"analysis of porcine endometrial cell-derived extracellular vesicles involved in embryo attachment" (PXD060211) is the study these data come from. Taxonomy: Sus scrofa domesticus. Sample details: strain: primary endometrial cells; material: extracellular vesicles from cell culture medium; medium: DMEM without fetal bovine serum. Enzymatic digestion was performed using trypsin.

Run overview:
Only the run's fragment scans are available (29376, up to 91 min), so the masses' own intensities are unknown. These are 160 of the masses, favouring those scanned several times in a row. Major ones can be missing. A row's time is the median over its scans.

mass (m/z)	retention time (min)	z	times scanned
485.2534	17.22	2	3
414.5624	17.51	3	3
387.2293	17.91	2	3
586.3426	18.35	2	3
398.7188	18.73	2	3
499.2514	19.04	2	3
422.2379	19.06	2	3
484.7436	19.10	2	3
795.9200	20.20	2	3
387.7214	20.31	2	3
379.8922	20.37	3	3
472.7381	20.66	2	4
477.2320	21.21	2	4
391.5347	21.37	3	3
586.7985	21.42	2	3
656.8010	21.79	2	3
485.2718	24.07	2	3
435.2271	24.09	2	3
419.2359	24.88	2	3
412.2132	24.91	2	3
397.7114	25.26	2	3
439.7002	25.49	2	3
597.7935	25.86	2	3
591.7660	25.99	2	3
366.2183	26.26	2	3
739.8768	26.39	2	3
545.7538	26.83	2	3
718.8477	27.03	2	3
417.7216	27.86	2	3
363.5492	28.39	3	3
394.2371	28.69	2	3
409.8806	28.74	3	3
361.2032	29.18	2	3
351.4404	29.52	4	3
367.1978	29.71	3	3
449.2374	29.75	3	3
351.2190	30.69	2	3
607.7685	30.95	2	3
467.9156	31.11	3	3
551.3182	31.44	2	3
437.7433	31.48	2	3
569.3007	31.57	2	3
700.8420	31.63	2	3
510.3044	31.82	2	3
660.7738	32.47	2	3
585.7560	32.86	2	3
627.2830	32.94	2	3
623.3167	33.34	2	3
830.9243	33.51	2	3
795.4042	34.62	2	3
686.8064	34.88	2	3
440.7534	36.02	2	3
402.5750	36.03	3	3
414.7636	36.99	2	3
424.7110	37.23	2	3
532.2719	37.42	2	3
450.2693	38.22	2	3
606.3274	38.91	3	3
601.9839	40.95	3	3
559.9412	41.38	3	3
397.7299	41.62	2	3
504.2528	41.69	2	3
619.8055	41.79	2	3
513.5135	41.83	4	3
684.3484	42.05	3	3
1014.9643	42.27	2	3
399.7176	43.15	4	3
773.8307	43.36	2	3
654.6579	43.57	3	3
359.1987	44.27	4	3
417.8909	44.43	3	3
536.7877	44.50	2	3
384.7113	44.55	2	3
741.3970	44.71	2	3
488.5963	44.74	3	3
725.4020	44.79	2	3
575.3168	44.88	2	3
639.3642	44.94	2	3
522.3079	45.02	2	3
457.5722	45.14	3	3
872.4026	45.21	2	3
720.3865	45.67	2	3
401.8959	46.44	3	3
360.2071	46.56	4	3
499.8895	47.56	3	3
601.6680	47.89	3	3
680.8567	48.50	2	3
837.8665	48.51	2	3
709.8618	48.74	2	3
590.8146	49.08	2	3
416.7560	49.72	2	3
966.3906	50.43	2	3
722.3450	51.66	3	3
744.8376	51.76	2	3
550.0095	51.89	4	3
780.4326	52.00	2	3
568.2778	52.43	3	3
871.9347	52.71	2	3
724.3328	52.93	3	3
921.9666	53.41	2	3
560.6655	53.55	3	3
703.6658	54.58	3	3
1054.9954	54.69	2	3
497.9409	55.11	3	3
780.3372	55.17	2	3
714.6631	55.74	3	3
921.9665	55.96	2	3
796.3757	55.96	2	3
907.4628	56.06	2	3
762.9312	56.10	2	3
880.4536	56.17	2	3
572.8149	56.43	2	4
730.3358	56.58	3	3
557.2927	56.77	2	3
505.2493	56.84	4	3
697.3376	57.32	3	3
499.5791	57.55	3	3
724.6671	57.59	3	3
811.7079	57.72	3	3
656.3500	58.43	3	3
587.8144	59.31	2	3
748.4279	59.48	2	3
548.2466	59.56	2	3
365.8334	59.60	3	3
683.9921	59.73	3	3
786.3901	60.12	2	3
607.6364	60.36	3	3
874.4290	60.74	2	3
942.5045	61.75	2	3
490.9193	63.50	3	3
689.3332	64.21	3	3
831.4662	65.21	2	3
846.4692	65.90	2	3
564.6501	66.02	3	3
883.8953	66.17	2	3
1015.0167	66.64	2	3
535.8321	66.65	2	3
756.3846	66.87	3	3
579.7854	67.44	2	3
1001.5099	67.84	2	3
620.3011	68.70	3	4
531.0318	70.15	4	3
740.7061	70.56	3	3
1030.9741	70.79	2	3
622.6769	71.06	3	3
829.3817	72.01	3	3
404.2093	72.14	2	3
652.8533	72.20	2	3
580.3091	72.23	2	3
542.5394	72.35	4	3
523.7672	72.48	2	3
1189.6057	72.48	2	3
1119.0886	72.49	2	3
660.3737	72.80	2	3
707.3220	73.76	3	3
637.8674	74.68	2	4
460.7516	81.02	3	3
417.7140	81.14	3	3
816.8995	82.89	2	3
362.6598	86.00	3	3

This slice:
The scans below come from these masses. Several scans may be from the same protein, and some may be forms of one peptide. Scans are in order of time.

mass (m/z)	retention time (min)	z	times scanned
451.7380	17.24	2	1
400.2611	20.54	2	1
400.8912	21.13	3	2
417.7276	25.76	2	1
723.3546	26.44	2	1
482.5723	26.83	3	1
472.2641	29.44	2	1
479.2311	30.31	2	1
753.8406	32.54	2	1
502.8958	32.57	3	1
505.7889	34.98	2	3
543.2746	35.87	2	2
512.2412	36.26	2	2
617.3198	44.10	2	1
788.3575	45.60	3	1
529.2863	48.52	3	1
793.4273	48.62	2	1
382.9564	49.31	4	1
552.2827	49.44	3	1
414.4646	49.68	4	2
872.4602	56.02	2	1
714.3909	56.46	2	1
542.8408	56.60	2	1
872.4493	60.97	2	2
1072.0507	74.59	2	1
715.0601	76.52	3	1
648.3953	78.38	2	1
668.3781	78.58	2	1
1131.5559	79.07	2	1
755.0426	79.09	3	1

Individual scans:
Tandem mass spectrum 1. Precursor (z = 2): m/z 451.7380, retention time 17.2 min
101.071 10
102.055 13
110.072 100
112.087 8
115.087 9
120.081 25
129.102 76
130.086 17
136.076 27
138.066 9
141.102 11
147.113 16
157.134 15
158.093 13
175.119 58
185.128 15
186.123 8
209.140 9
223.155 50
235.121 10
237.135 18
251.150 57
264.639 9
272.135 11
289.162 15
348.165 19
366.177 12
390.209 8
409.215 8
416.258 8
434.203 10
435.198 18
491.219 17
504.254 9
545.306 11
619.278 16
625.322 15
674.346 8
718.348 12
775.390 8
Top hit: LAVQSDGGR
ID confidence: very strong
Protein: Phosphatidylcholine transfer protein (A0A8D1I639)
Fragment annotation: 175.119 [y1+]; 289.162 [y3+]; 491.219 [y5+]; 619.278 [y6+]; 718.348 [y7+]; 185.128 [b2+]; 158.093 [y1-NH3+]; 272.135 [y3-NH3+]; 157.134 [a2+]; 101.071 [imm. Q]; 112.087 [imm. R-NH3]

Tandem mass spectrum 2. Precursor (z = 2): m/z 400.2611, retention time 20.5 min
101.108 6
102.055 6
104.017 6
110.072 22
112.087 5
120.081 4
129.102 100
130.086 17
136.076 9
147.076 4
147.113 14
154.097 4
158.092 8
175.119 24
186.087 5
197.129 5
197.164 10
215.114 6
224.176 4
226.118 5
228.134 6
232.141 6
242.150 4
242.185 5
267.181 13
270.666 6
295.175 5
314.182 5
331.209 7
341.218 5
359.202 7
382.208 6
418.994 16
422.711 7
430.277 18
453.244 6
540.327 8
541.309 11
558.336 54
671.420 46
Top hit: KLQVVGR
ID confidence: very strong
Protein: D-3-phosphoglycerate dehydrogenase (PHGDH, A5GFY8)
Fragment annotation: 175.119 [y1+]; 232.141 [y2+]; 331.209 [y3+]; 430.277 [y4+]; 558.336 [y5+]; 671.420 [y6+]; 242.185 [b2+]; 158.092 [y1-NH3+]; 215.114 [y2-NH3+]; 314.182 [y3-NH3+]; 541.309 [y5-NH3+]; 224.176 [b2-H2O+]; 101.108 [a1+]; 341.218 [int(LQV)]; 112.087 [imm. R-NH3]

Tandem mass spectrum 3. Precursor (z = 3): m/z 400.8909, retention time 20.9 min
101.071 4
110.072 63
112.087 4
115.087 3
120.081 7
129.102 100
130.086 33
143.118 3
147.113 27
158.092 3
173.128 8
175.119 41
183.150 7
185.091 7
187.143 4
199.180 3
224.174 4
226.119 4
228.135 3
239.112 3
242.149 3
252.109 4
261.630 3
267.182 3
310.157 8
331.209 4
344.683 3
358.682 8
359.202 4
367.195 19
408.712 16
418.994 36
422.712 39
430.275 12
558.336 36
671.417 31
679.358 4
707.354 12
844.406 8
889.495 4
Top hit: HNNRPPQPLK
ID confidence: very strong
Protein: Carbonic anhydrase (CA1, A0A8D0JYP3)
Fragment annotation: 147.113 [y1+]; 252.109 [b2+]; 261.630 [b4++]; 310.157 [b5++]; 358.682 [b6++]; 422.712 [b7++]; 129.102 [y1-H2O+]; 130.086 [y1-NH3+]; 101.071 [imm. Q]; 110.072 [imm. H]; 112.087 [imm. R-NH3]

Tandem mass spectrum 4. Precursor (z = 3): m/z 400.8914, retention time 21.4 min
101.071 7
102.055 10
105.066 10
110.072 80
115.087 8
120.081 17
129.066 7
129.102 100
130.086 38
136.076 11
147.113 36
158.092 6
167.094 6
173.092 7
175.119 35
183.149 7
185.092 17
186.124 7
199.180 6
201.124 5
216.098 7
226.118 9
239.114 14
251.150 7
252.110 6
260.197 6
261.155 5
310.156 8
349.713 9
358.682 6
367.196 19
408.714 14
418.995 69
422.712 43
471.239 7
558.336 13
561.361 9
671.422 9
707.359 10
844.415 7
Same precursor as scan 3. Shared peaks include scan 3's b2+, b5++, b6++, b7++ and y1+.
Top hit: HNNRPPQPLK
ID confidence: very strong
Protein: Carbonic anhydrase (CA1, A0A8D0JYP3)
Fragment annotation: 147.113 [y1+]; 260.197 [y2+]; 252.110 [b2+]; 310.156 [b5++]; 358.682 [b6++]; 844.415 [b7+]; 422.712 [b7++]; 471.239 [b8++]; 129.102 [y1-H2O+]; 130.086 [y1-NH3+]; 101.071 [imm. Q]; 110.072 [imm. H]

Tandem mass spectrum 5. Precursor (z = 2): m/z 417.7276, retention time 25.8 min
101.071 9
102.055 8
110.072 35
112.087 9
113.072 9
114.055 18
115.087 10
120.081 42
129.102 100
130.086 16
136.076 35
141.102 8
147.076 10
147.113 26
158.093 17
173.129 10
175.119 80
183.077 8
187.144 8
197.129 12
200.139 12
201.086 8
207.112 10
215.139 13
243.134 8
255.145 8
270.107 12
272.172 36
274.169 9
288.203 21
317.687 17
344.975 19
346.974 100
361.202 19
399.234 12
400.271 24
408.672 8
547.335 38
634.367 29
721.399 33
Top hit: (ac)-ASSFKPR
ID confidence: very strong
Protein: Na(+)/H(+) exchange regulatory cofactor NHE-RF3 (PDZK1, A0A4X1SL02)
Fragment annotation: 175.119 [y1+]; 272.172 [y2+]; 547.335 [y4+]; 274.169 [y4++]; 634.367 [y5+]; 317.687 [y5++]; 721.399 [y6+]; 361.202 [y6++]; 114.055 [b1+]; 201.086 [b2+]; 158.093 [y1-NH3+]; 255.145 [y2-NH3+]; 183.077 [b2-H2O+]; 270.107 [b3-H2O+]; 112.087 [imm. R-NH3]; 120.081 [imm. F]

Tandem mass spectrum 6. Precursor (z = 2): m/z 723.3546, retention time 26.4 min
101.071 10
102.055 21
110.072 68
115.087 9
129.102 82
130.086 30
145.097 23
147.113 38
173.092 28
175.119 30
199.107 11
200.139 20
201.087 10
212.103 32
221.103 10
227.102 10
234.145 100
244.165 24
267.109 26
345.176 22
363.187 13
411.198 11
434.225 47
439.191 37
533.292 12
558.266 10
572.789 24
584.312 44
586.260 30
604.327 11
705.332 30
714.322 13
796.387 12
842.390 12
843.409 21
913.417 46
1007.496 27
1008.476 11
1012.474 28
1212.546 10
Top hit: TAEHFQQAVAESK
ID confidence: very strong
Protein: 45 kDa calcium-binding protein (SDF4, A0A8D1JW90)
Fragment annotation: 147.113 [y1+]; 234.145 [y2+]; 363.187 [y3+]; 434.225 [y4+]; 533.292 [y5+]; 604.327 [y6+]; 572.789 [y10++]; 173.092 [b2+]; 439.191 [b4+]; 586.260 [b5+]; 714.322 [b6+]; 842.390 [b7+]; 913.417 [b8+]; 1012.474 [b9+]; 1212.546 [b11+]; 129.102 [y1-H2O+]; 130.086 [y1-NH3+]; 345.176 [y3-H2O+]; 843.409 [y8-NH3+]; 145.097 [a2+]; 411.198 [a4+]; 558.266 [a5+]; 201.087 [int(AE)]; 267.109 [int(EH)]; 101.071 [imm. Q]; 102.055 [imm. E]; 110.072 [imm. H]

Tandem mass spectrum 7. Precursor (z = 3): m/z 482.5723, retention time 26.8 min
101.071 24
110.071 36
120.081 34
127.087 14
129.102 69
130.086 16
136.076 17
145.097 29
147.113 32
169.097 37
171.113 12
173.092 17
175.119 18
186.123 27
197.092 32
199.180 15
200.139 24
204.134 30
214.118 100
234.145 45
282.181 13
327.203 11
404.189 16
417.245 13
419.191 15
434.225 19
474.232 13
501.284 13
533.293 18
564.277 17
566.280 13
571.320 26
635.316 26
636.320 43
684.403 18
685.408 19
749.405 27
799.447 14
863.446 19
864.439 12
Same neutral mass as scan 6, at another charge and at about the same time. The peaks in common include that scan's b2+, y1+, y2+, y4+ and y5+.
Top hit: TAEHFQQAVAESK
ID confidence: strong
Protein: 45 kDa calcium-binding protein (SDF4, A0A8D1JW90)
Fragment annotation: 147.113 [y1+]; 234.145 [y2+]; 434.225 [y4+]; 533.293 [y5+]; 173.092 [b2+]; 129.102 [y1-H2O+]; 130.086 [y1-NH3+]; 564.277 [y10-NH3++]; 145.097 [a2+]; 101.071 [imm. Q]; 110.071 [imm. H]; 120.081 [imm. F]

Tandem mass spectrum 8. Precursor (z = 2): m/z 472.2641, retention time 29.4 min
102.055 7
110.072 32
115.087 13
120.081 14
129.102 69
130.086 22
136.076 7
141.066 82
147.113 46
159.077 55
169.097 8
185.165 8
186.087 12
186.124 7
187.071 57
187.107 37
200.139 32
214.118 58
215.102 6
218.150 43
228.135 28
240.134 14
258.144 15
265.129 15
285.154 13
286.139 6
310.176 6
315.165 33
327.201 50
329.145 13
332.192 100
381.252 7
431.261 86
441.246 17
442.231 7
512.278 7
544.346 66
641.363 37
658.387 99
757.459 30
Top hit: ADVNLVNAK
ID confidence: very strong
Protein: D-3-phosphoglycerate dehydrogenase (PHGDH, A5GFY8)
Fragment annotation: 147.113 [y1+]; 218.150 [y2+]; 332.192 [y3+]; 431.261 [y4+]; 544.346 [y5+]; 658.387 [y6+]; 757.459 [y7+]; 187.071 [b2+]; 286.139 [b3+]; 129.102 [y1-H2O+]; 130.086 [y1-NH3+]; 200.139 [y2-H2O+]; 315.165 [y3-NH3+]; 641.363 [y6-NH3+]; 159.077 [a2+]; 258.144 [a3+]; 186.087 [int(NA)]; 186.124 [int(VN-CO)]; 187.107 [int(DV-CO)]; 214.118 [int(VN)]; 215.102 [int(DV)]; 228.135 [int(NL)]; 285.154 [int(VNA)]; 327.201 [int(VNL)]; 329.145 [int(DVN)]; 441.246 [int(NLVN)]; 442.231 [int(DVNL)]

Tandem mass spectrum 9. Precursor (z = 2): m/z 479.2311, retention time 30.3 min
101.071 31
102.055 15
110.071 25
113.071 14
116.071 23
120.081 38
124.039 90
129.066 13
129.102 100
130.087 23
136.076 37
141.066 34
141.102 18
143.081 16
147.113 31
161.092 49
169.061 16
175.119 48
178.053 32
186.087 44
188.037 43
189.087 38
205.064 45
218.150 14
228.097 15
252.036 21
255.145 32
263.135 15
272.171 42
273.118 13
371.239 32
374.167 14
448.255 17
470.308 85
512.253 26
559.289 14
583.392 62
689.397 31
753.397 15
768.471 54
Top hit: GM(ox)LQFM(ox)AK
ID confidence: strong
Protein: 45 kDa calcium-binding protein (SDF4, A0A8D1JW90)
Fragment annotation: 147.113 [y1+]; 218.150 [y2+]; 512.253 [y4+]; 753.397 [y6+]; 205.064 [b2+]; 129.102 [y1-H2O+]; 130.087 [y1-NH3+]; 448.255 [y4-CH4SO+]; 689.397 [y6-CH4SO+]; 141.066 [b2-CH4SO+]; 101.071 [imm. Q]; 120.081 [imm. F]
Another precursor seems to contribute: TSGQIVVPR (2+, m/z 478.78): 175.119 [y1+]; 189.087 [b2+]; 272.171 [y2+]; 371.239 [y3+]; 374.167 [b4+]; 470.308 [y4+]; 583.392 [y5+]; 768.471 [y7+]

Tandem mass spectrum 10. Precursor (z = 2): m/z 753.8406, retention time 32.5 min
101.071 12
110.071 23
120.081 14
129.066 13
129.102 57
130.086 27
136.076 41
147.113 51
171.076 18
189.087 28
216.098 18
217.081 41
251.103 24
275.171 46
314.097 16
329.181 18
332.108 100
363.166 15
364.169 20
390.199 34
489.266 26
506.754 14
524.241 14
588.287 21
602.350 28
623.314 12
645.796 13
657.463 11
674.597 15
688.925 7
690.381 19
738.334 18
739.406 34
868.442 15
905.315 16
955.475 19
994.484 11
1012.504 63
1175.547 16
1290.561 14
Top hit: TDDYGSEHLVDGAK
ID confidence: very strong
Protein: Carbonic anhydrase (CA1, A0A8D0JYP3)
Fragment annotation: 147.113 [y1+]; 275.171 [y3+]; 390.199 [y4+]; 489.266 [y5+]; 602.350 [y6+]; 739.406 [y7+]; 868.442 [y8+]; 955.475 [y9+]; 1012.504 [y10+]; 506.754 [y10++]; 588.287 [y11++]; 645.796 [y12++]; 217.081 [b2+]; 332.108 [b3+]; 905.315 [b8+]; 129.102 [y1-H2O+]; 130.086 [y1-NH3+]; 994.484 [y10-H2O+]; 314.097 [b3-H2O+]; 189.087 [a2+]; 101.071 [int(GA-CO)]; 129.066 [int(GA)]; 110.071 [imm. H]; 136.076 [imm. Y]

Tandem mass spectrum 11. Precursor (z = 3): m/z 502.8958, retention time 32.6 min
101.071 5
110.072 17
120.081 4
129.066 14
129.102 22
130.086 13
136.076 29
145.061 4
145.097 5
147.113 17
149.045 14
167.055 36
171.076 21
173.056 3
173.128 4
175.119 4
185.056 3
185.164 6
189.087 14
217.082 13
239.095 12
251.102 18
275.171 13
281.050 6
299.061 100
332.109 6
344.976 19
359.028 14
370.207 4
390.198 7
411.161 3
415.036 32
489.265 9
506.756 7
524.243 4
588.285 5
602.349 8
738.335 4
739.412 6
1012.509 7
Same neutral mass as scan 10, in a different charge state and at about the same time. Shared peaks include that scan's y3+, y4+, y5+, y6+, y7+, y10+, y10++ and y11++.
Top hit: TDDYGSEHLVDGAK
ID confidence: very strong
Protein: Carbonic anhydrase (CA1, A0A8D0JYP3)
Fragment annotation: 147.113 [y1+]; 275.171 [y3+]; 390.198 [y4+]; 489.265 [y5+]; 602.349 [y6+]; 739.412 [y7+]; 370.207 [y7++]; 1012.509 [y10+]; 506.756 [y10++]; 588.285 [y11++]; 217.082 [b2+]; 332.109 [b3+]; 129.102 [y1-H2O+]; 130.086 [y1-NH3+]; 189.087 [a2+]; 411.161 [int(GSEH)]; 110.072 [imm. H]; 136.076 [imm. Y]

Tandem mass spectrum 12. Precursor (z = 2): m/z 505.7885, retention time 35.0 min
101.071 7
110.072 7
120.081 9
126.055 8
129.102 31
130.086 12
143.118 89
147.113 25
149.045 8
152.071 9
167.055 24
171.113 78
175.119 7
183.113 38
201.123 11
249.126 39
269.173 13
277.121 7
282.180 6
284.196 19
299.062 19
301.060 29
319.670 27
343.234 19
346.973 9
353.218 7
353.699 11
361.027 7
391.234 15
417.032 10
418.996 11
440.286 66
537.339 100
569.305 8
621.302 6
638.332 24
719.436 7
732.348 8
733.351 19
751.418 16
Top hit: none found

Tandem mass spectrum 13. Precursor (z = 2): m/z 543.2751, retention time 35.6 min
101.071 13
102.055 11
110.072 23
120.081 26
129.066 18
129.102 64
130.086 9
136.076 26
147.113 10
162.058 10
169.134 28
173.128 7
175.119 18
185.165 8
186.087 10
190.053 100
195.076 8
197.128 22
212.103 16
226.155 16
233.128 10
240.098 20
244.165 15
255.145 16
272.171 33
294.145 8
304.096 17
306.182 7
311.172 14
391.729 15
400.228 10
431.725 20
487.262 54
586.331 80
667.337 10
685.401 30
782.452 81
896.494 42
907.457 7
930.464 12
Top hit: (ac)-M(ox)NPVVSQPR
ID confidence: very strong
Protein: Placenta-specific gene 8 protein (LOC100524999, A0A4X1TNM1)
Fragment annotation: 175.119 [y1+]; 272.171 [y2+]; 400.228 [y3+]; 487.262 [y4+]; 586.331 [y5+]; 685.401 [y6+]; 782.452 [y7+]; 391.729 [y7++]; 896.494 [y8+]; 190.053 [b1+]; 304.096 [b2+]; 255.145 [y2-NH3+]; 240.098 [b2-CH4SO+]; 162.058 [a1+]; 169.134 [int(PV-CO)]; 197.128 [int(PV)]; 212.103 [int(NP)]; 311.172 [int(NPV)]; 101.071 [imm. Q]

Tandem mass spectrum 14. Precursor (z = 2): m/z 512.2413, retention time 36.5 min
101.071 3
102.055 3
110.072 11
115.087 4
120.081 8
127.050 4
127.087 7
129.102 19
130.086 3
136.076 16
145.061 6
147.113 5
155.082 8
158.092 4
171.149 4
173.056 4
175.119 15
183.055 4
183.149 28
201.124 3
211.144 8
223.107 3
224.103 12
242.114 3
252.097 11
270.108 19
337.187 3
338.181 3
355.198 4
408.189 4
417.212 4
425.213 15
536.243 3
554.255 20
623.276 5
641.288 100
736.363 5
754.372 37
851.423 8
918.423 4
Top hit: DGPLSESYR
ID confidence: very strong
Protein: Carbonic anhydrase (CA1, A0A8D0JYP3)
Fragment annotation: 175.119 [y1+]; 338.181 [y2+]; 425.213 [y3+]; 554.255 [y4+]; 641.288 [y5+]; 754.372 [y6+]; 851.423 [y7+]; 173.056 [b2+]; 270.108 [b3+]; 158.092 [y1-NH3+]; 408.189 [y3-NH3+]; 536.243 [y4-H2O+]; 623.276 [y5-H2O+]; 736.363 [y6-H2O+]; 417.212 [y7-H2O++]; 252.097 [b3-H2O+]; 145.061 [a2+]; 242.114 [a3+]; 127.087 [int(GP-CO)]; 155.082 [int(GP)]; 183.149 [int(PL-CO)]; 201.124 [int(LS)]; 211.144 [int(PL)]; 355.198 [int(GPLS)]; 102.055 [imm. E]; 136.076 [imm. Y]

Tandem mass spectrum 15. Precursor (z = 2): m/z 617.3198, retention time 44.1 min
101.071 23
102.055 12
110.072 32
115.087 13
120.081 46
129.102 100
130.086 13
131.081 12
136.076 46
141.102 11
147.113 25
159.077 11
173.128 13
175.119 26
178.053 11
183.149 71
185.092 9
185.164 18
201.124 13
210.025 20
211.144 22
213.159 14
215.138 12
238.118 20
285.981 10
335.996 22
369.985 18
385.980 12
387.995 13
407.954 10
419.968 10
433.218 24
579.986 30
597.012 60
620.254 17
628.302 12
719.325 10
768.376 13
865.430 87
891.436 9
Top hit: GTPLPTYEEVK
ID confidence: strong
Protein: Serine protease 23 (PRSS23, A0A4X1U414)
Fragment annotation: 147.113 [y1+]; 768.376 [y6+]; 865.430 [y7+]; 433.218 [y7++]; 159.077 [b2+]; 129.102 [y1-H2O+]; 130.086 [y1-NH3+]; 238.118 [b3-H2O+]; 131.081 [a2+]; 620.254 [int(PTYEE)]; 719.325 [int(PTYEEV)]; 102.055 [imm. E]; 136.076 [imm. Y]

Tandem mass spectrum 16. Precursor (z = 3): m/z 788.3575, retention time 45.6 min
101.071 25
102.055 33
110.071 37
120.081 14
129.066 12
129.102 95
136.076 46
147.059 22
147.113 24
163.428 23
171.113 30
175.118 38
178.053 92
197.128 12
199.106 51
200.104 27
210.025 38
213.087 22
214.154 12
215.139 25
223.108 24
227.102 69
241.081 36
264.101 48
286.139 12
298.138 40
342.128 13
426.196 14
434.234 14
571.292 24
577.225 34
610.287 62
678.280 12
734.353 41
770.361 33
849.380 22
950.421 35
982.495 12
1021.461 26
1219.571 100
Top hit: EEDPEAQLTEPTATDYHTASR with an M+2 precursor
ID confidence: strong
Protein: Anion exchange protein (SLC4A1, A0A8D0QBD2)
Fragment annotation: 175.118 [y1+]; 434.234 [y4+]; 571.292 [y5+]; 734.353 [y6+]; 849.380 [y7+]; 950.421 [y8+]; 1021.461 [y9+]; 1219.571 [y11+]; 610.287 [y11++]; 241.081 [b2-H2O+]; 102.055 [a1+]; 298.138 [int(PEA)]; 342.128 [int(EDP)]; 426.196 [int(PEAQ)]; 101.071 [imm. Q]; 110.071 [imm. H]; 136.076 [imm. Y]

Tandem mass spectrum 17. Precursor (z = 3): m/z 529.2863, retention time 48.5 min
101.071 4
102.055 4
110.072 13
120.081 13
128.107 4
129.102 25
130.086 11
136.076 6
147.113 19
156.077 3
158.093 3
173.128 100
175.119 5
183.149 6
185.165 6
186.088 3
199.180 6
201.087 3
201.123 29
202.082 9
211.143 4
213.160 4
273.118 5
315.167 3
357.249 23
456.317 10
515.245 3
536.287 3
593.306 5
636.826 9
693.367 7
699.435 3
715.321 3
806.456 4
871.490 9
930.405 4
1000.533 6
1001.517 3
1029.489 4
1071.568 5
Top hit: SLLSNAEGDKDVPIK
ID confidence: very strong
Protein: Carbonic anhydrase (CA1, A0A8D0JYP3)
Fragment annotation: 147.113 [y1+]; 357.249 [y3+]; 456.317 [y4+]; 699.435 [y6+]; 871.490 [y8+]; 1000.533 [y9+]; 1071.568 [y10+]; 536.287 [y10++]; 593.306 [y11++]; 636.826 [y12++]; 693.367 [y13++]; 201.123 [b2+]; 129.102 [y1-H2O+]; 130.086 [y1-NH3+]; 173.128 [a2+]; 158.093 [int(NA-CO)]; 183.149 [int(PI-CO)]; 186.088 [int(NA)]; 201.087 [int(AE)]; 202.082 [int(SN)]; 211.143 [int(PI)]; 273.118 [int(SNA)]; 315.167 [int(LSN)]; 102.055 [imm. E]

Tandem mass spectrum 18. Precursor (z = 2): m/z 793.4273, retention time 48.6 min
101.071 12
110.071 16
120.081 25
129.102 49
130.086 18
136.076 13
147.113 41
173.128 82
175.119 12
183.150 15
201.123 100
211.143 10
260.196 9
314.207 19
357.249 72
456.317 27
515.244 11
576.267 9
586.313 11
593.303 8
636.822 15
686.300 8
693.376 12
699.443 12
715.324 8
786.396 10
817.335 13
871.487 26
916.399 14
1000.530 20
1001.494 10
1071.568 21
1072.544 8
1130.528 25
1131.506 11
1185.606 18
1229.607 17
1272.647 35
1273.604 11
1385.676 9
Same neutral mass as scan 17, at another charge and at about the same time. The peaks in common include that scan's y4+, y6+, y8+, y9+, y10+, y11++, y12++ and y13++.
Top hit: SLLSNAEGDKDVPIK
ID confidence: very strong
Protein: Carbonic anhydrase (CA1, A0A8D0JYP3)
Fragment annotation: 147.113 [y1+]; 260.196 [y2+]; 357.249 [y3+]; 456.317 [y4+]; 699.443 [y6+]; 871.487 [y8+]; 1000.530 [y9+]; 1071.568 [y10+]; 1185.606 [y11+]; 593.303 [y11++]; 1272.647 [y12+]; 636.822 [y12++]; 693.376 [y13++]; 201.123 [b2+]; 314.207 [b3+]; 586.313 [b6+]; 1130.528 [b11+]; 1229.607 [b12+]; 129.102 [y1-H2O+]; 130.086 [y1-NH3+]; 173.128 [a2+]; 183.150 [int(PI-CO)]; 211.143 [int(PI)]

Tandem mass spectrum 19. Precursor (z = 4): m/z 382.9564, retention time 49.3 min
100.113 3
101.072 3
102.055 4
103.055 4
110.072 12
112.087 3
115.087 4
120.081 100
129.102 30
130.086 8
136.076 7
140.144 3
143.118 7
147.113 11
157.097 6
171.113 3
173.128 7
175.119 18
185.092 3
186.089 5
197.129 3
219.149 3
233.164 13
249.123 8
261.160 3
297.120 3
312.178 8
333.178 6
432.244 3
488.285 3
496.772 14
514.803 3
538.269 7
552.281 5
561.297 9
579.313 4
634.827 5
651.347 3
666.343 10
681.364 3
Top hit: FIFEGQIRPEHR
ID confidence: very strong
Protein: Anion exchange protein (SLC4A1, A0A8D0QBD2)
Fragment annotation: 175.119 [y1+]; 312.178 [y2+]; 538.269 [y4+]; 496.772 [y8++]; 561.297 [y9++]; 634.827 [y10++]; 261.160 [b2+]; 233.164 [a2+]; 101.072 [imm. Q]; 102.055 [imm. E]; 110.072 [imm. H]; 112.087 [imm. R-NH3]; 120.081 [imm. F]

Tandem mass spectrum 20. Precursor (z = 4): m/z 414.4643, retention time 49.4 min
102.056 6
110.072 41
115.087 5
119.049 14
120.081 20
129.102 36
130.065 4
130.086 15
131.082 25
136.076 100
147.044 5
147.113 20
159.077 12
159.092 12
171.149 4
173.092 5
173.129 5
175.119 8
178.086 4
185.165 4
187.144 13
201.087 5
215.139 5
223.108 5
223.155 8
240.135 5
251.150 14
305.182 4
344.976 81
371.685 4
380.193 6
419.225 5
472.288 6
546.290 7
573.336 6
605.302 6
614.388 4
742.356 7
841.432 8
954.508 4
Top hit: YSAELHIVHWNSAK
ID confidence: very strong
Protein: Carbonic anhydrase (CA1, A0A8D0JYP3)
Fragment annotation: 147.113 [y1+]; 305.182 [y3+]; 419.225 [y4+]; 605.302 [y5+]; 742.356 [y6+]; 371.685 [y6++]; 841.432 [y7+]; 954.508 [y8+]; 546.290 [y9++]; 129.102 [y1-H2O+]; 130.086 [y1-NH3+]; 223.108 [a2+]; 131.082 [int(SA-CO)]; 159.077 [int(SA)]; 173.092 [int(AE-CO)]; 201.087 [int(AE)]; 223.155 [int(LH-CO)]; 251.150 [int(LH)]; 380.193 [int(ELH)]; 102.056 [imm. E]; 110.072 [imm. H]; 136.076 [imm. Y]; 159.092 [imm. W]

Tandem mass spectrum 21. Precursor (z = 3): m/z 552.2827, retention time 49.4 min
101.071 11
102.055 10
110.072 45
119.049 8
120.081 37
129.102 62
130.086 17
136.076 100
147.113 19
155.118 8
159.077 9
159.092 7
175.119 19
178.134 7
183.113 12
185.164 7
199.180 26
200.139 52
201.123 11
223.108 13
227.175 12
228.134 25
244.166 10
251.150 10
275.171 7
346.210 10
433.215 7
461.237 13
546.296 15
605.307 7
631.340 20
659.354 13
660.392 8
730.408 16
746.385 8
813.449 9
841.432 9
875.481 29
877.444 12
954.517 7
The same neutral mass as scan 20, in a different charge state and at about the same time. Shared peaks include scan 20's y1+, y5+, y7+, y8+ and y9++.
Top hit: YSAELHIVHWNSAK
ID confidence: strong
Protein: Carbonic anhydrase (CA1, A0A8D0JYP3)
Fragment annotation: 147.113 [y1+]; 605.307 [y5+]; 841.432 [y7+]; 954.517 [y8+]; 546.296 [y9++]; 746.385 [y13++]; 129.102 [y1-H2O+]; 130.086 [y1-NH3+]; 200.139 [y2-H2O+]; 201.123 [y2-NH3+]; 223.108 [a2+]; 102.055 [imm. E]; 110.072 [imm. H]; 136.076 [imm. Y]; 159.092 [imm. W]

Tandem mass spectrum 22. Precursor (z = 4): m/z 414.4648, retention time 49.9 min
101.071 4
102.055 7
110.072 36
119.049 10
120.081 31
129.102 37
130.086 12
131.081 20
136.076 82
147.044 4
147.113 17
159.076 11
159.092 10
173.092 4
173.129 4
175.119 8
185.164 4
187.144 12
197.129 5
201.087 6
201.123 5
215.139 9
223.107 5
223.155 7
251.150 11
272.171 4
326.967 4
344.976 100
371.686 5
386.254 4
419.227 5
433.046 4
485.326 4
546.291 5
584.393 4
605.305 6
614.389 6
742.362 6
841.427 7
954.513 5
Same precursor as scan 20. The peaks in common include scan 20's y1+, y4+, y5+, y6+, y6++, y7+, y8+ and y9++.
Top hit: YSAELHIVHWNSAK
ID confidence: very strong
Protein: Carbonic anhydrase (CA1, A0A8D0JYP3)
Fragment annotation: 147.113 [y1+]; 419.227 [y4+]; 605.305 [y5+]; 742.362 [y6+]; 371.686 [y6++]; 841.427 [y7+]; 954.513 [y8+]; 546.291 [y9++]; 129.102 [y1-H2O+]; 130.086 [y1-NH3+]; 201.123 [y2-NH3+]; 223.107 [a2+]; 102.055 [imm. E]; 110.072 [imm. H]; 136.076 [imm. Y]; 159.092 [imm. W]

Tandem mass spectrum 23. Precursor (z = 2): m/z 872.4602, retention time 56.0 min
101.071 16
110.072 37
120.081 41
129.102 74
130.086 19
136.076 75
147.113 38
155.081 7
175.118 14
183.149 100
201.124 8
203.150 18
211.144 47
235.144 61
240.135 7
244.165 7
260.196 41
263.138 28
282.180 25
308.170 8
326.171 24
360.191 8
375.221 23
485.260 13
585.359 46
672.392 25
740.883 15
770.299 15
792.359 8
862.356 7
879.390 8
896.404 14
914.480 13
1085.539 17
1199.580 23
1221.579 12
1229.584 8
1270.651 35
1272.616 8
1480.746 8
Top hit: VYPIANGNNQSPIDIK with an M+1 precursor
ID confidence: very strong
Protein: Carbonic anhydrase (CA1, A0A8D0JYP3)
Fragment annotation: 147.113 [y1+]; 260.196 [y2+]; 375.221 [y3+]; 585.359 [y5+]; 672.392 [y6+]; 914.480 [y8+]; 1085.539 [y10+]; 1199.580 [y11+]; 1270.651 [y12+]; 1480.746 [y14+]; 740.883 [y14++]; 263.138 [b2+]; 360.191 [b3+]; 129.102 [y1-H2O+]; 130.086 [y1-NH3+]; 235.144 [a2+]; 183.149 [int(PI-CO)]; 211.144 [int(PI)]; 282.180 [int(PIA)]; 326.171 [int(PID)]; 101.071 [imm. Q]; 136.076 [imm. Y]

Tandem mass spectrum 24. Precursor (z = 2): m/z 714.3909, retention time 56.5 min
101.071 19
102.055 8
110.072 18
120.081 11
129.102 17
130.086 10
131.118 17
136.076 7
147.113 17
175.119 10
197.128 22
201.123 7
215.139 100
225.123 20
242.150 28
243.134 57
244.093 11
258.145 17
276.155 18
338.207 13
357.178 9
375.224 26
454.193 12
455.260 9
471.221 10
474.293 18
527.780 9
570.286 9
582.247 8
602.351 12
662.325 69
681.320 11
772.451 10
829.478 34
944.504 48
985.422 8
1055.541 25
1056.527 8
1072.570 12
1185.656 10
Top hit: EILQDGGLQVVEK
ID confidence: very strong
Protein: D-3-phosphoglycerate dehydrogenase (PHGDH, A5GFY8)
Fragment annotation: 147.113 [y1+]; 276.155 [y2+]; 375.224 [y3+]; 474.293 [y4+]; 602.351 [y5+]; 772.451 [y7+]; 829.478 [y8+]; 944.504 [y9+]; 1072.570 [y10+]; 1185.656 [y11+]; 243.134 [b2+]; 129.102 [y1-H2O+]; 130.086 [y1-NH3+]; 258.145 [y2-H2O+]; 1055.541 [y10-NH3+]; 527.780 [y10-H2O++]; 225.123 [b2-H2O+]; 338.207 [b3-H2O+]; 102.055 [a1+]; 215.139 [a2+]; 242.150 [int(LQ)]; 244.093 [int(QD)]; 357.178 [int(LQD)]; 101.071 [imm. Q]

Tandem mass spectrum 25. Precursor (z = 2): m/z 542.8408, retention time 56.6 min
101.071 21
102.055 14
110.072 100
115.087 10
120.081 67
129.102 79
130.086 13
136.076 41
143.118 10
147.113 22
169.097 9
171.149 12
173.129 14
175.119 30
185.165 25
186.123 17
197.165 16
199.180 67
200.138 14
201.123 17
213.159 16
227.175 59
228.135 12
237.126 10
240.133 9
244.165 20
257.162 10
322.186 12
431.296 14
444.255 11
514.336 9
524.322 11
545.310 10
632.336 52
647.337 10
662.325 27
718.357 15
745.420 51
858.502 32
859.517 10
Top hit: LLILSTPTAR
ID confidence: very strong
Protein: Sushi repeat-containing protein SRPX isoform 1 (A0A480EGI8)
Fragment annotation: 175.119 [y1+]; 444.255 [y4+]; 545.310 [y5+]; 632.336 [y6+]; 745.420 [y7+]; 858.502 [y8+]; 227.175 [b2+]; 199.180 [a2+]

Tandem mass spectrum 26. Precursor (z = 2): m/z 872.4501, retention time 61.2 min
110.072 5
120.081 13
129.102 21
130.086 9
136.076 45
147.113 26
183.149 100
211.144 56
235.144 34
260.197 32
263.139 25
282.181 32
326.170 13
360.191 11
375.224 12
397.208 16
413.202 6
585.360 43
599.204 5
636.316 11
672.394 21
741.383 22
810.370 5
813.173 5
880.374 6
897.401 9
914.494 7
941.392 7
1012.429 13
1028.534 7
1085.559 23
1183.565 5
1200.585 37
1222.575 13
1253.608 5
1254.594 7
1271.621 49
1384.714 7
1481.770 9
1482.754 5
Top hit: VYPIAN(deam)GNNQSPIDIK
ID confidence: very strong
Protein: Carbonic anhydrase (CA1, A0A8D0JYP3)
Fragment annotation: 147.113 [y1+]; 260.197 [y2+]; 375.224 [y3+]; 585.360 [y5+]; 672.394 [y6+]; 914.494 [y8+]; 1028.534 [y9+]; 1085.559 [y10+]; 1200.585 [y11+]; 1271.621 [y12+]; 636.316 [y12++]; 1384.714 [y13+]; 1481.770 [y14+]; 741.383 [y14++]; 263.139 [b2+]; 360.191 [b3+]; 129.102 [y1-H2O+]; 130.086 [y1-NH3+]; 1183.565 [y11-NH3+]; 1253.608 [y12-H2O+]; 1254.594 [y12-NH3+]; 235.144 [a2+]; 183.149 [int(PI-CO)]; 211.144 [int(PI)]; 282.181 [int(PIA)]; 326.170 [int(PID)]; 397.208 [int(PIAN(deam))]; 413.202 [int(SPID)]; 136.076 [imm. Y]

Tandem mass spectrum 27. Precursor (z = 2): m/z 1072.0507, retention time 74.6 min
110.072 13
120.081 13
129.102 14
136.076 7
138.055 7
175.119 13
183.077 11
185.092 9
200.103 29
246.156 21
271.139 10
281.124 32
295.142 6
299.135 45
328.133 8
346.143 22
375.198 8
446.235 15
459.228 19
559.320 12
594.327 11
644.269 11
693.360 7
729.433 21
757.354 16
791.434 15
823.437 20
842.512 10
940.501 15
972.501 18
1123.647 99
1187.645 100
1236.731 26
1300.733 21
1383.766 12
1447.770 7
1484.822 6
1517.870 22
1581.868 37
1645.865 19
Top hit: AQPSNPTM(ox)LPTM(ox)IGLLAEAR
ID confidence: very strong
Protein: D-3-phosphoglycerate dehydrogenase (PHGDH, A5GFY8)
Fragment annotation: 175.119 [y1+]; 246.156 [y2+]; 375.198 [y3+]; 446.235 [y4+]; 559.320 [y5+]; 842.512 [y8+]; 1187.645 [y11+]; 594.327 [y11++]; 1300.733 [y12+]; 1447.770 [y13+]; 1645.865 [y15+]; 823.437 [y15++]; 972.501 [y18++]; 200.103 [b2+]; 1123.647 [y11-CH4SO+]; 1236.731 [y12-CH4SO+]; 1383.766 [y13-CH4SO+]; 1484.822 [y14-CH4SO+]; 1581.868 [y15-CH4SO+]; 791.434 [y15-CH4SO++]; 940.501 [y18-CH4SO++]; 183.077 [b2-NH3+]; 185.092 [int(PS)]; 281.124 [int(PSN-H2O)]; 299.135 [int(PSN)]; 328.133 [int(PTM(ox)-H2O)]; 346.143 [int(PTM(ox))]; 459.228 [int(PTM(ox)L)]; 644.269 [int(PSNPTM(ox))]

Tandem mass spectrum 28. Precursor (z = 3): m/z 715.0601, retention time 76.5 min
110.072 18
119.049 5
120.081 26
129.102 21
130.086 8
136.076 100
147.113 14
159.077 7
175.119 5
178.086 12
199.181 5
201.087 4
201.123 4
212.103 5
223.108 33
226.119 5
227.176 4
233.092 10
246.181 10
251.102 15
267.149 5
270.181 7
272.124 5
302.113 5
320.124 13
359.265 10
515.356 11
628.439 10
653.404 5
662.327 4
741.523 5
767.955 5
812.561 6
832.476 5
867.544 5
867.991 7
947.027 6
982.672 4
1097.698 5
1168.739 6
Top hit: YSSAAEAASHADGLAIIGVLVK
ID confidence: strong
Protein: Carbonic anhydrase (CA1, A0A8D0JYP3)
Fragment annotation: 147.113 [y1+]; 246.181 [y2+]; 359.265 [y3+]; 515.356 [y5+]; 628.439 [y6+]; 741.523 [y7+]; 812.561 [y8+]; 982.672 [y10+]; 1097.698 [y11+]; 1168.739 [y12+]; 653.404 [y13++]; 767.955 [y16++]; 832.476 [y17++]; 867.991 [y18++]; 947.027 [y20++]; 251.102 [b2+]; 129.102 [y1-H2O+]; 130.086 [y1-NH3+]; 233.092 [b2-H2O+]; 320.124 [b3-H2O+]; 223.108 [a2+]; 159.077 [int(SA)]; 199.181 [int(II-CO)]; 201.087 [int(AE)]; 227.176 [int(II)]; 270.181 [int(IGV)]; 272.124 [int(AAE)]; 110.072 [imm. H]; 136.076 [imm. Y]

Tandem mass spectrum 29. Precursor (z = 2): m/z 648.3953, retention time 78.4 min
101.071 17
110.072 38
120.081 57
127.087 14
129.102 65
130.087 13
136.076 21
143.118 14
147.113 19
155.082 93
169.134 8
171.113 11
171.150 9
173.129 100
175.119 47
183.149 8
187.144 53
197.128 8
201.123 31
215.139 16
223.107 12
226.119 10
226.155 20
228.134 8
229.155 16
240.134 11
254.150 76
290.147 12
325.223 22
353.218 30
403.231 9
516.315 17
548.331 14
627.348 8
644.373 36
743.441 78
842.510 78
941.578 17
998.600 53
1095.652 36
Top hit: SLPGVVVQLLDR
ID confidence: strong
Protein: Anion exchange protein (SLC4A1, A0A8D0QBD2)
Fragment annotation: 175.119 [y1+]; 290.147 [y2+]; 403.231 [y3+]; 516.315 [y4+]; 644.373 [y5+]; 743.441 [y6+]; 842.510 [y7+]; 941.578 [y8+]; 998.600 [y9+]; 1095.652 [y10+]; 548.331 [y10++]; 201.123 [b2+]; 627.348 [y5-NH3+]; 173.129 [a2+]; 127.087 [int(PG-CO)]; 155.082 [int(PG)]; 228.134 [int(VQ)]; 254.150 [int(PGV)]; 353.218 [int(PGVV)]; 101.071 [imm. Q]

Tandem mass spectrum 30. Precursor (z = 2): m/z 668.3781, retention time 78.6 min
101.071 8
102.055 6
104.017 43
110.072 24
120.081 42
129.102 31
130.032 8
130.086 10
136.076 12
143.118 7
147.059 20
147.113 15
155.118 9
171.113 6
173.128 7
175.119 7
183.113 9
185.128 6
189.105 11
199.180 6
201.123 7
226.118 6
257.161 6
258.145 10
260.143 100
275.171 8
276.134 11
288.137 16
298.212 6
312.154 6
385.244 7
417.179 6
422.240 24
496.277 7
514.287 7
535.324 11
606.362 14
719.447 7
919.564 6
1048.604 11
Top hit: C[+71.0371]IESLIAIFQK
ID confidence: strong
Protein: Protein S100-A11 (S100A11, P31950)
Fragment annotation: 147.113 [y1+]; 275.171 [y2+]; 422.240 [y3+]; 535.324 [y4+]; 606.362 [y5+]; 719.447 [y6+]; 919.564 [y8+]; 1048.604 [y9+]; 288.137 [b2+]; 417.179 [b3+]; 129.102 [y1-H2O+]; 130.086 [y1-NH3+]; 257.161 [y2-H2O+]; 258.145 [y2-NH3+]; 147.059 [a1+]; 260.143 [a2+]; 173.128 [int(SL-CO)]; 183.113 [int(SL-H2O)]; 185.128 [int(IA)]; 201.123 [int(SL)]; 276.134 [int(FQ)]; 298.212 [int(LIA)]; 385.244 [int(SLIA)]; 101.071 [imm. Q]; 102.055 [imm. E]; 120.081 [imm. F]

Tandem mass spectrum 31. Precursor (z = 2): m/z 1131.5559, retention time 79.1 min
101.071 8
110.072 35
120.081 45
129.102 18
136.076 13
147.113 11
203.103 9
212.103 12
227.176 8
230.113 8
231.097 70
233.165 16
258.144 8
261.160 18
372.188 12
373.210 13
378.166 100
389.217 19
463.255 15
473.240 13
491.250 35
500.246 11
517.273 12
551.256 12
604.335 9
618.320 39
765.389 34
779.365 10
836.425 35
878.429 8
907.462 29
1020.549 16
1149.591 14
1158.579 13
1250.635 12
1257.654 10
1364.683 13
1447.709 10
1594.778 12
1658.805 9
Top hit: TEFLIFM(ox)NTELAAFTQNQK
ID confidence: very strong
Protein: Protein S100-A11 (S100A11, P31950)
Fragment annotation: 147.113 [y1+]; 389.217 [y3+]; 517.273 [y4+]; 618.320 [y5+]; 765.389 [y6+]; 836.425 [y7+]; 907.462 [y8+]; 1020.549 [y9+]; 1149.591 [y10+]; 1250.635 [y11+]; 1364.683 [y12+]; 231.097 [b2+]; 378.166 [b3+]; 491.250 [b4+]; 604.335 [b5+]; 129.102 [y1-H2O+]; 258.144 [y2-NH3+]; 372.188 [y3-NH3+]; 500.246 [y4-NH3+]; 1447.709 [y13-CH4SO+]; 1594.778 [y14-CH4SO+]; 473.240 [b4-H2O+]; 203.103 [a2+]; 463.255 [a4+]; 212.103 [int(TQ-H2O)]; 227.176 [int(LI)]; 230.113 [int(TQ)]; 233.165 [int(FL-CO)]; 261.160 [int(FL)]; 101.071 [imm. Q]; 120.081 [imm. F]

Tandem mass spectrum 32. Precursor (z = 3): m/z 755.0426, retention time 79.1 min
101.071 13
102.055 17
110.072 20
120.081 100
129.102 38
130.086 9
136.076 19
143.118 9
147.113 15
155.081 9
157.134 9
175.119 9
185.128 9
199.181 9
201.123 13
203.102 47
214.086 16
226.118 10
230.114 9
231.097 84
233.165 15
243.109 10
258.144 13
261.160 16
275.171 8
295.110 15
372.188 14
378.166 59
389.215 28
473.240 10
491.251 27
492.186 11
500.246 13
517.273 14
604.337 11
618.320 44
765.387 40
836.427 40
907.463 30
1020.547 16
Top hit: TEFLIFM(ox)NTELAAFTQNQK with an M+1 precursor
ID confidence: strong
Protein: Protein S100-A11 (S100A11, P31950)
Fragment annotation: 147.113 [y1+]; 275.171 [y2+]; 389.215 [y3+]; 517.273 [y4+]; 618.320 [y5+]; 765.387 [y6+]; 836.427 [y7+]; 907.463 [y8+]; 1020.547 [y9+]; 231.097 [b2+]; 378.166 [b3+]; 491.251 [b4+]; 604.337 [b5+]; 129.102 [y1-H2O+]; 130.086 [y1-NH3+]; 258.144 [y2-NH3+]; 372.188 [y3-NH3+]; 500.246 [y4-NH3+]; 473.240 [b4-H2O+]; 203.102 [a2+]; 157.134 [int(LA-CO)]; 185.128 [int(LA)]; 230.114 [int(TQ)]; 233.165 [int(FL-CO)]; 243.109 [int(QN)]; 261.160 [int(FL)]; 295.110 [int(FM(ox))]; 101.071 [imm. Q]; 102.055 [imm. E]; 120.081 [imm. F]

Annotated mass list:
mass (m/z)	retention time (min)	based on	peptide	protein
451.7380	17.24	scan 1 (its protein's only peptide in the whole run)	LAVQSDGGR	Phosphatidylcholine transfer protein (A0A8D1I639) (rests on one peptide)
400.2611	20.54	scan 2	KLQVVGR	PHGDH
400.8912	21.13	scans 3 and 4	HNNRPPQPLK	CA1
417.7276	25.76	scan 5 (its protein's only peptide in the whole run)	(ac)-ASSFKPR	PDZK1 (rests on one peptide)
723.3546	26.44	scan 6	TAEHFQQAVAESK	SDF4
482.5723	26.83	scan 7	TAEHFQQAVAESK	SDF4
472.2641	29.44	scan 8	ADVNLVNAK	PHGDH
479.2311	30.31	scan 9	GM(ox)LQFM(ox)AK	SDF4
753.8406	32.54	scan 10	TDDYGSEHLVDGAK	CA1
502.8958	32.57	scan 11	TDDYGSEHLVDGAK	CA1
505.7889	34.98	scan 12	unknown	-
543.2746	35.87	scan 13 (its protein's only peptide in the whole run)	(ac)-M(ox)NPVVSQPR	Placenta-specific gene 8 protein (A0A4X1TNM1) (rests on one peptide)
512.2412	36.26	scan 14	DGPLSESYR	CA1
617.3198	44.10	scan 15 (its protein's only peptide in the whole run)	GTPLPTYEEVK	PRSS23 (rests on one peptide)
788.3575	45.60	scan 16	EEDPEAQLTEPTATDYHTASR with an M+2 precursor	SLC4A1
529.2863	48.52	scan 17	SLLSNAEGDKDVPIK	CA1
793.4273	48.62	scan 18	SLLSNAEGDKDVPIK	CA1
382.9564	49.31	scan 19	FIFEGQIRPEHR	SLC4A1
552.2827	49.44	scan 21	YSAELHIVHWNSAK	CA1
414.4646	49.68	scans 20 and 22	YSAELHIVHWNSAK	CA1
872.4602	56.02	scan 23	VYPIANGNNQSPIDIK with an M+1 precursor	CA1
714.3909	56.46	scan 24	EILQDGGLQVVEK	PHGDH
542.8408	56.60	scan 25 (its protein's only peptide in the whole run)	LLILSTPTAR	Sushi repeat-containing protein SRPX isoform 1 (A0A480EGI8) (rests on one peptide)
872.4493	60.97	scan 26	VYPIAN(deam)GNNQSPIDIK	CA1
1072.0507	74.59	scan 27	AQPSNPTM(ox)LPTM(ox)IGLLAEAR	PHGDH
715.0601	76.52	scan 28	YSSAAEAASHADGLAIIGVLVK	CA1
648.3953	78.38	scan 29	SLPGVVVQLLDR	SLC4A1
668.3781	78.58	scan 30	C[+71.0371]IESLIAIFQK	S100A11
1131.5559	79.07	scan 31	TEFLIFM(ox)NTELAAFTQNQK	S100A11
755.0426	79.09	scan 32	TEFLIFM(ox)NTELAAFTQNQK with an M+1 precursor	S100A11

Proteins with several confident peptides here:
- Scans 2, 8, 24 and 27: 4 peptides of D-3-phosphoglycerate dehydrogenase (PHGDH, A5GFY8). These scans cover residues 21-33, 69-75, 386-394 and 470-489 of its 533 residues.
- Scans 3, 4, 10, 11, 14, 17, 18, 20, 21, 22, 23, 26 and 28: 7 peptides of Carbonic anhydrase (CA1, A0A8D0JYP3). These scans cover residues 26-41, 88-96, 107-156 and 235-259 of its 267 residues.
- Scans 6, 7 and 9: 2 peptides of 45 kDa calcium-binding protein (SDF4, A0A8D1JW90). These scans cover residues 247-259 and 348-355 of its 478 residues.
- Scans 16, 19 and 29: 3 peptides of Anion exchange protein (SLC4A1, A0A8D0QBD2). These scans cover residues 36-56 and 139-162 of its 930 residues.
- Scans 30, 31 and 32: 2 peptides of Protein S100-A11 (S100A11, P31950). These scans cover residues 11-21 and 35-53 of its 99 residues.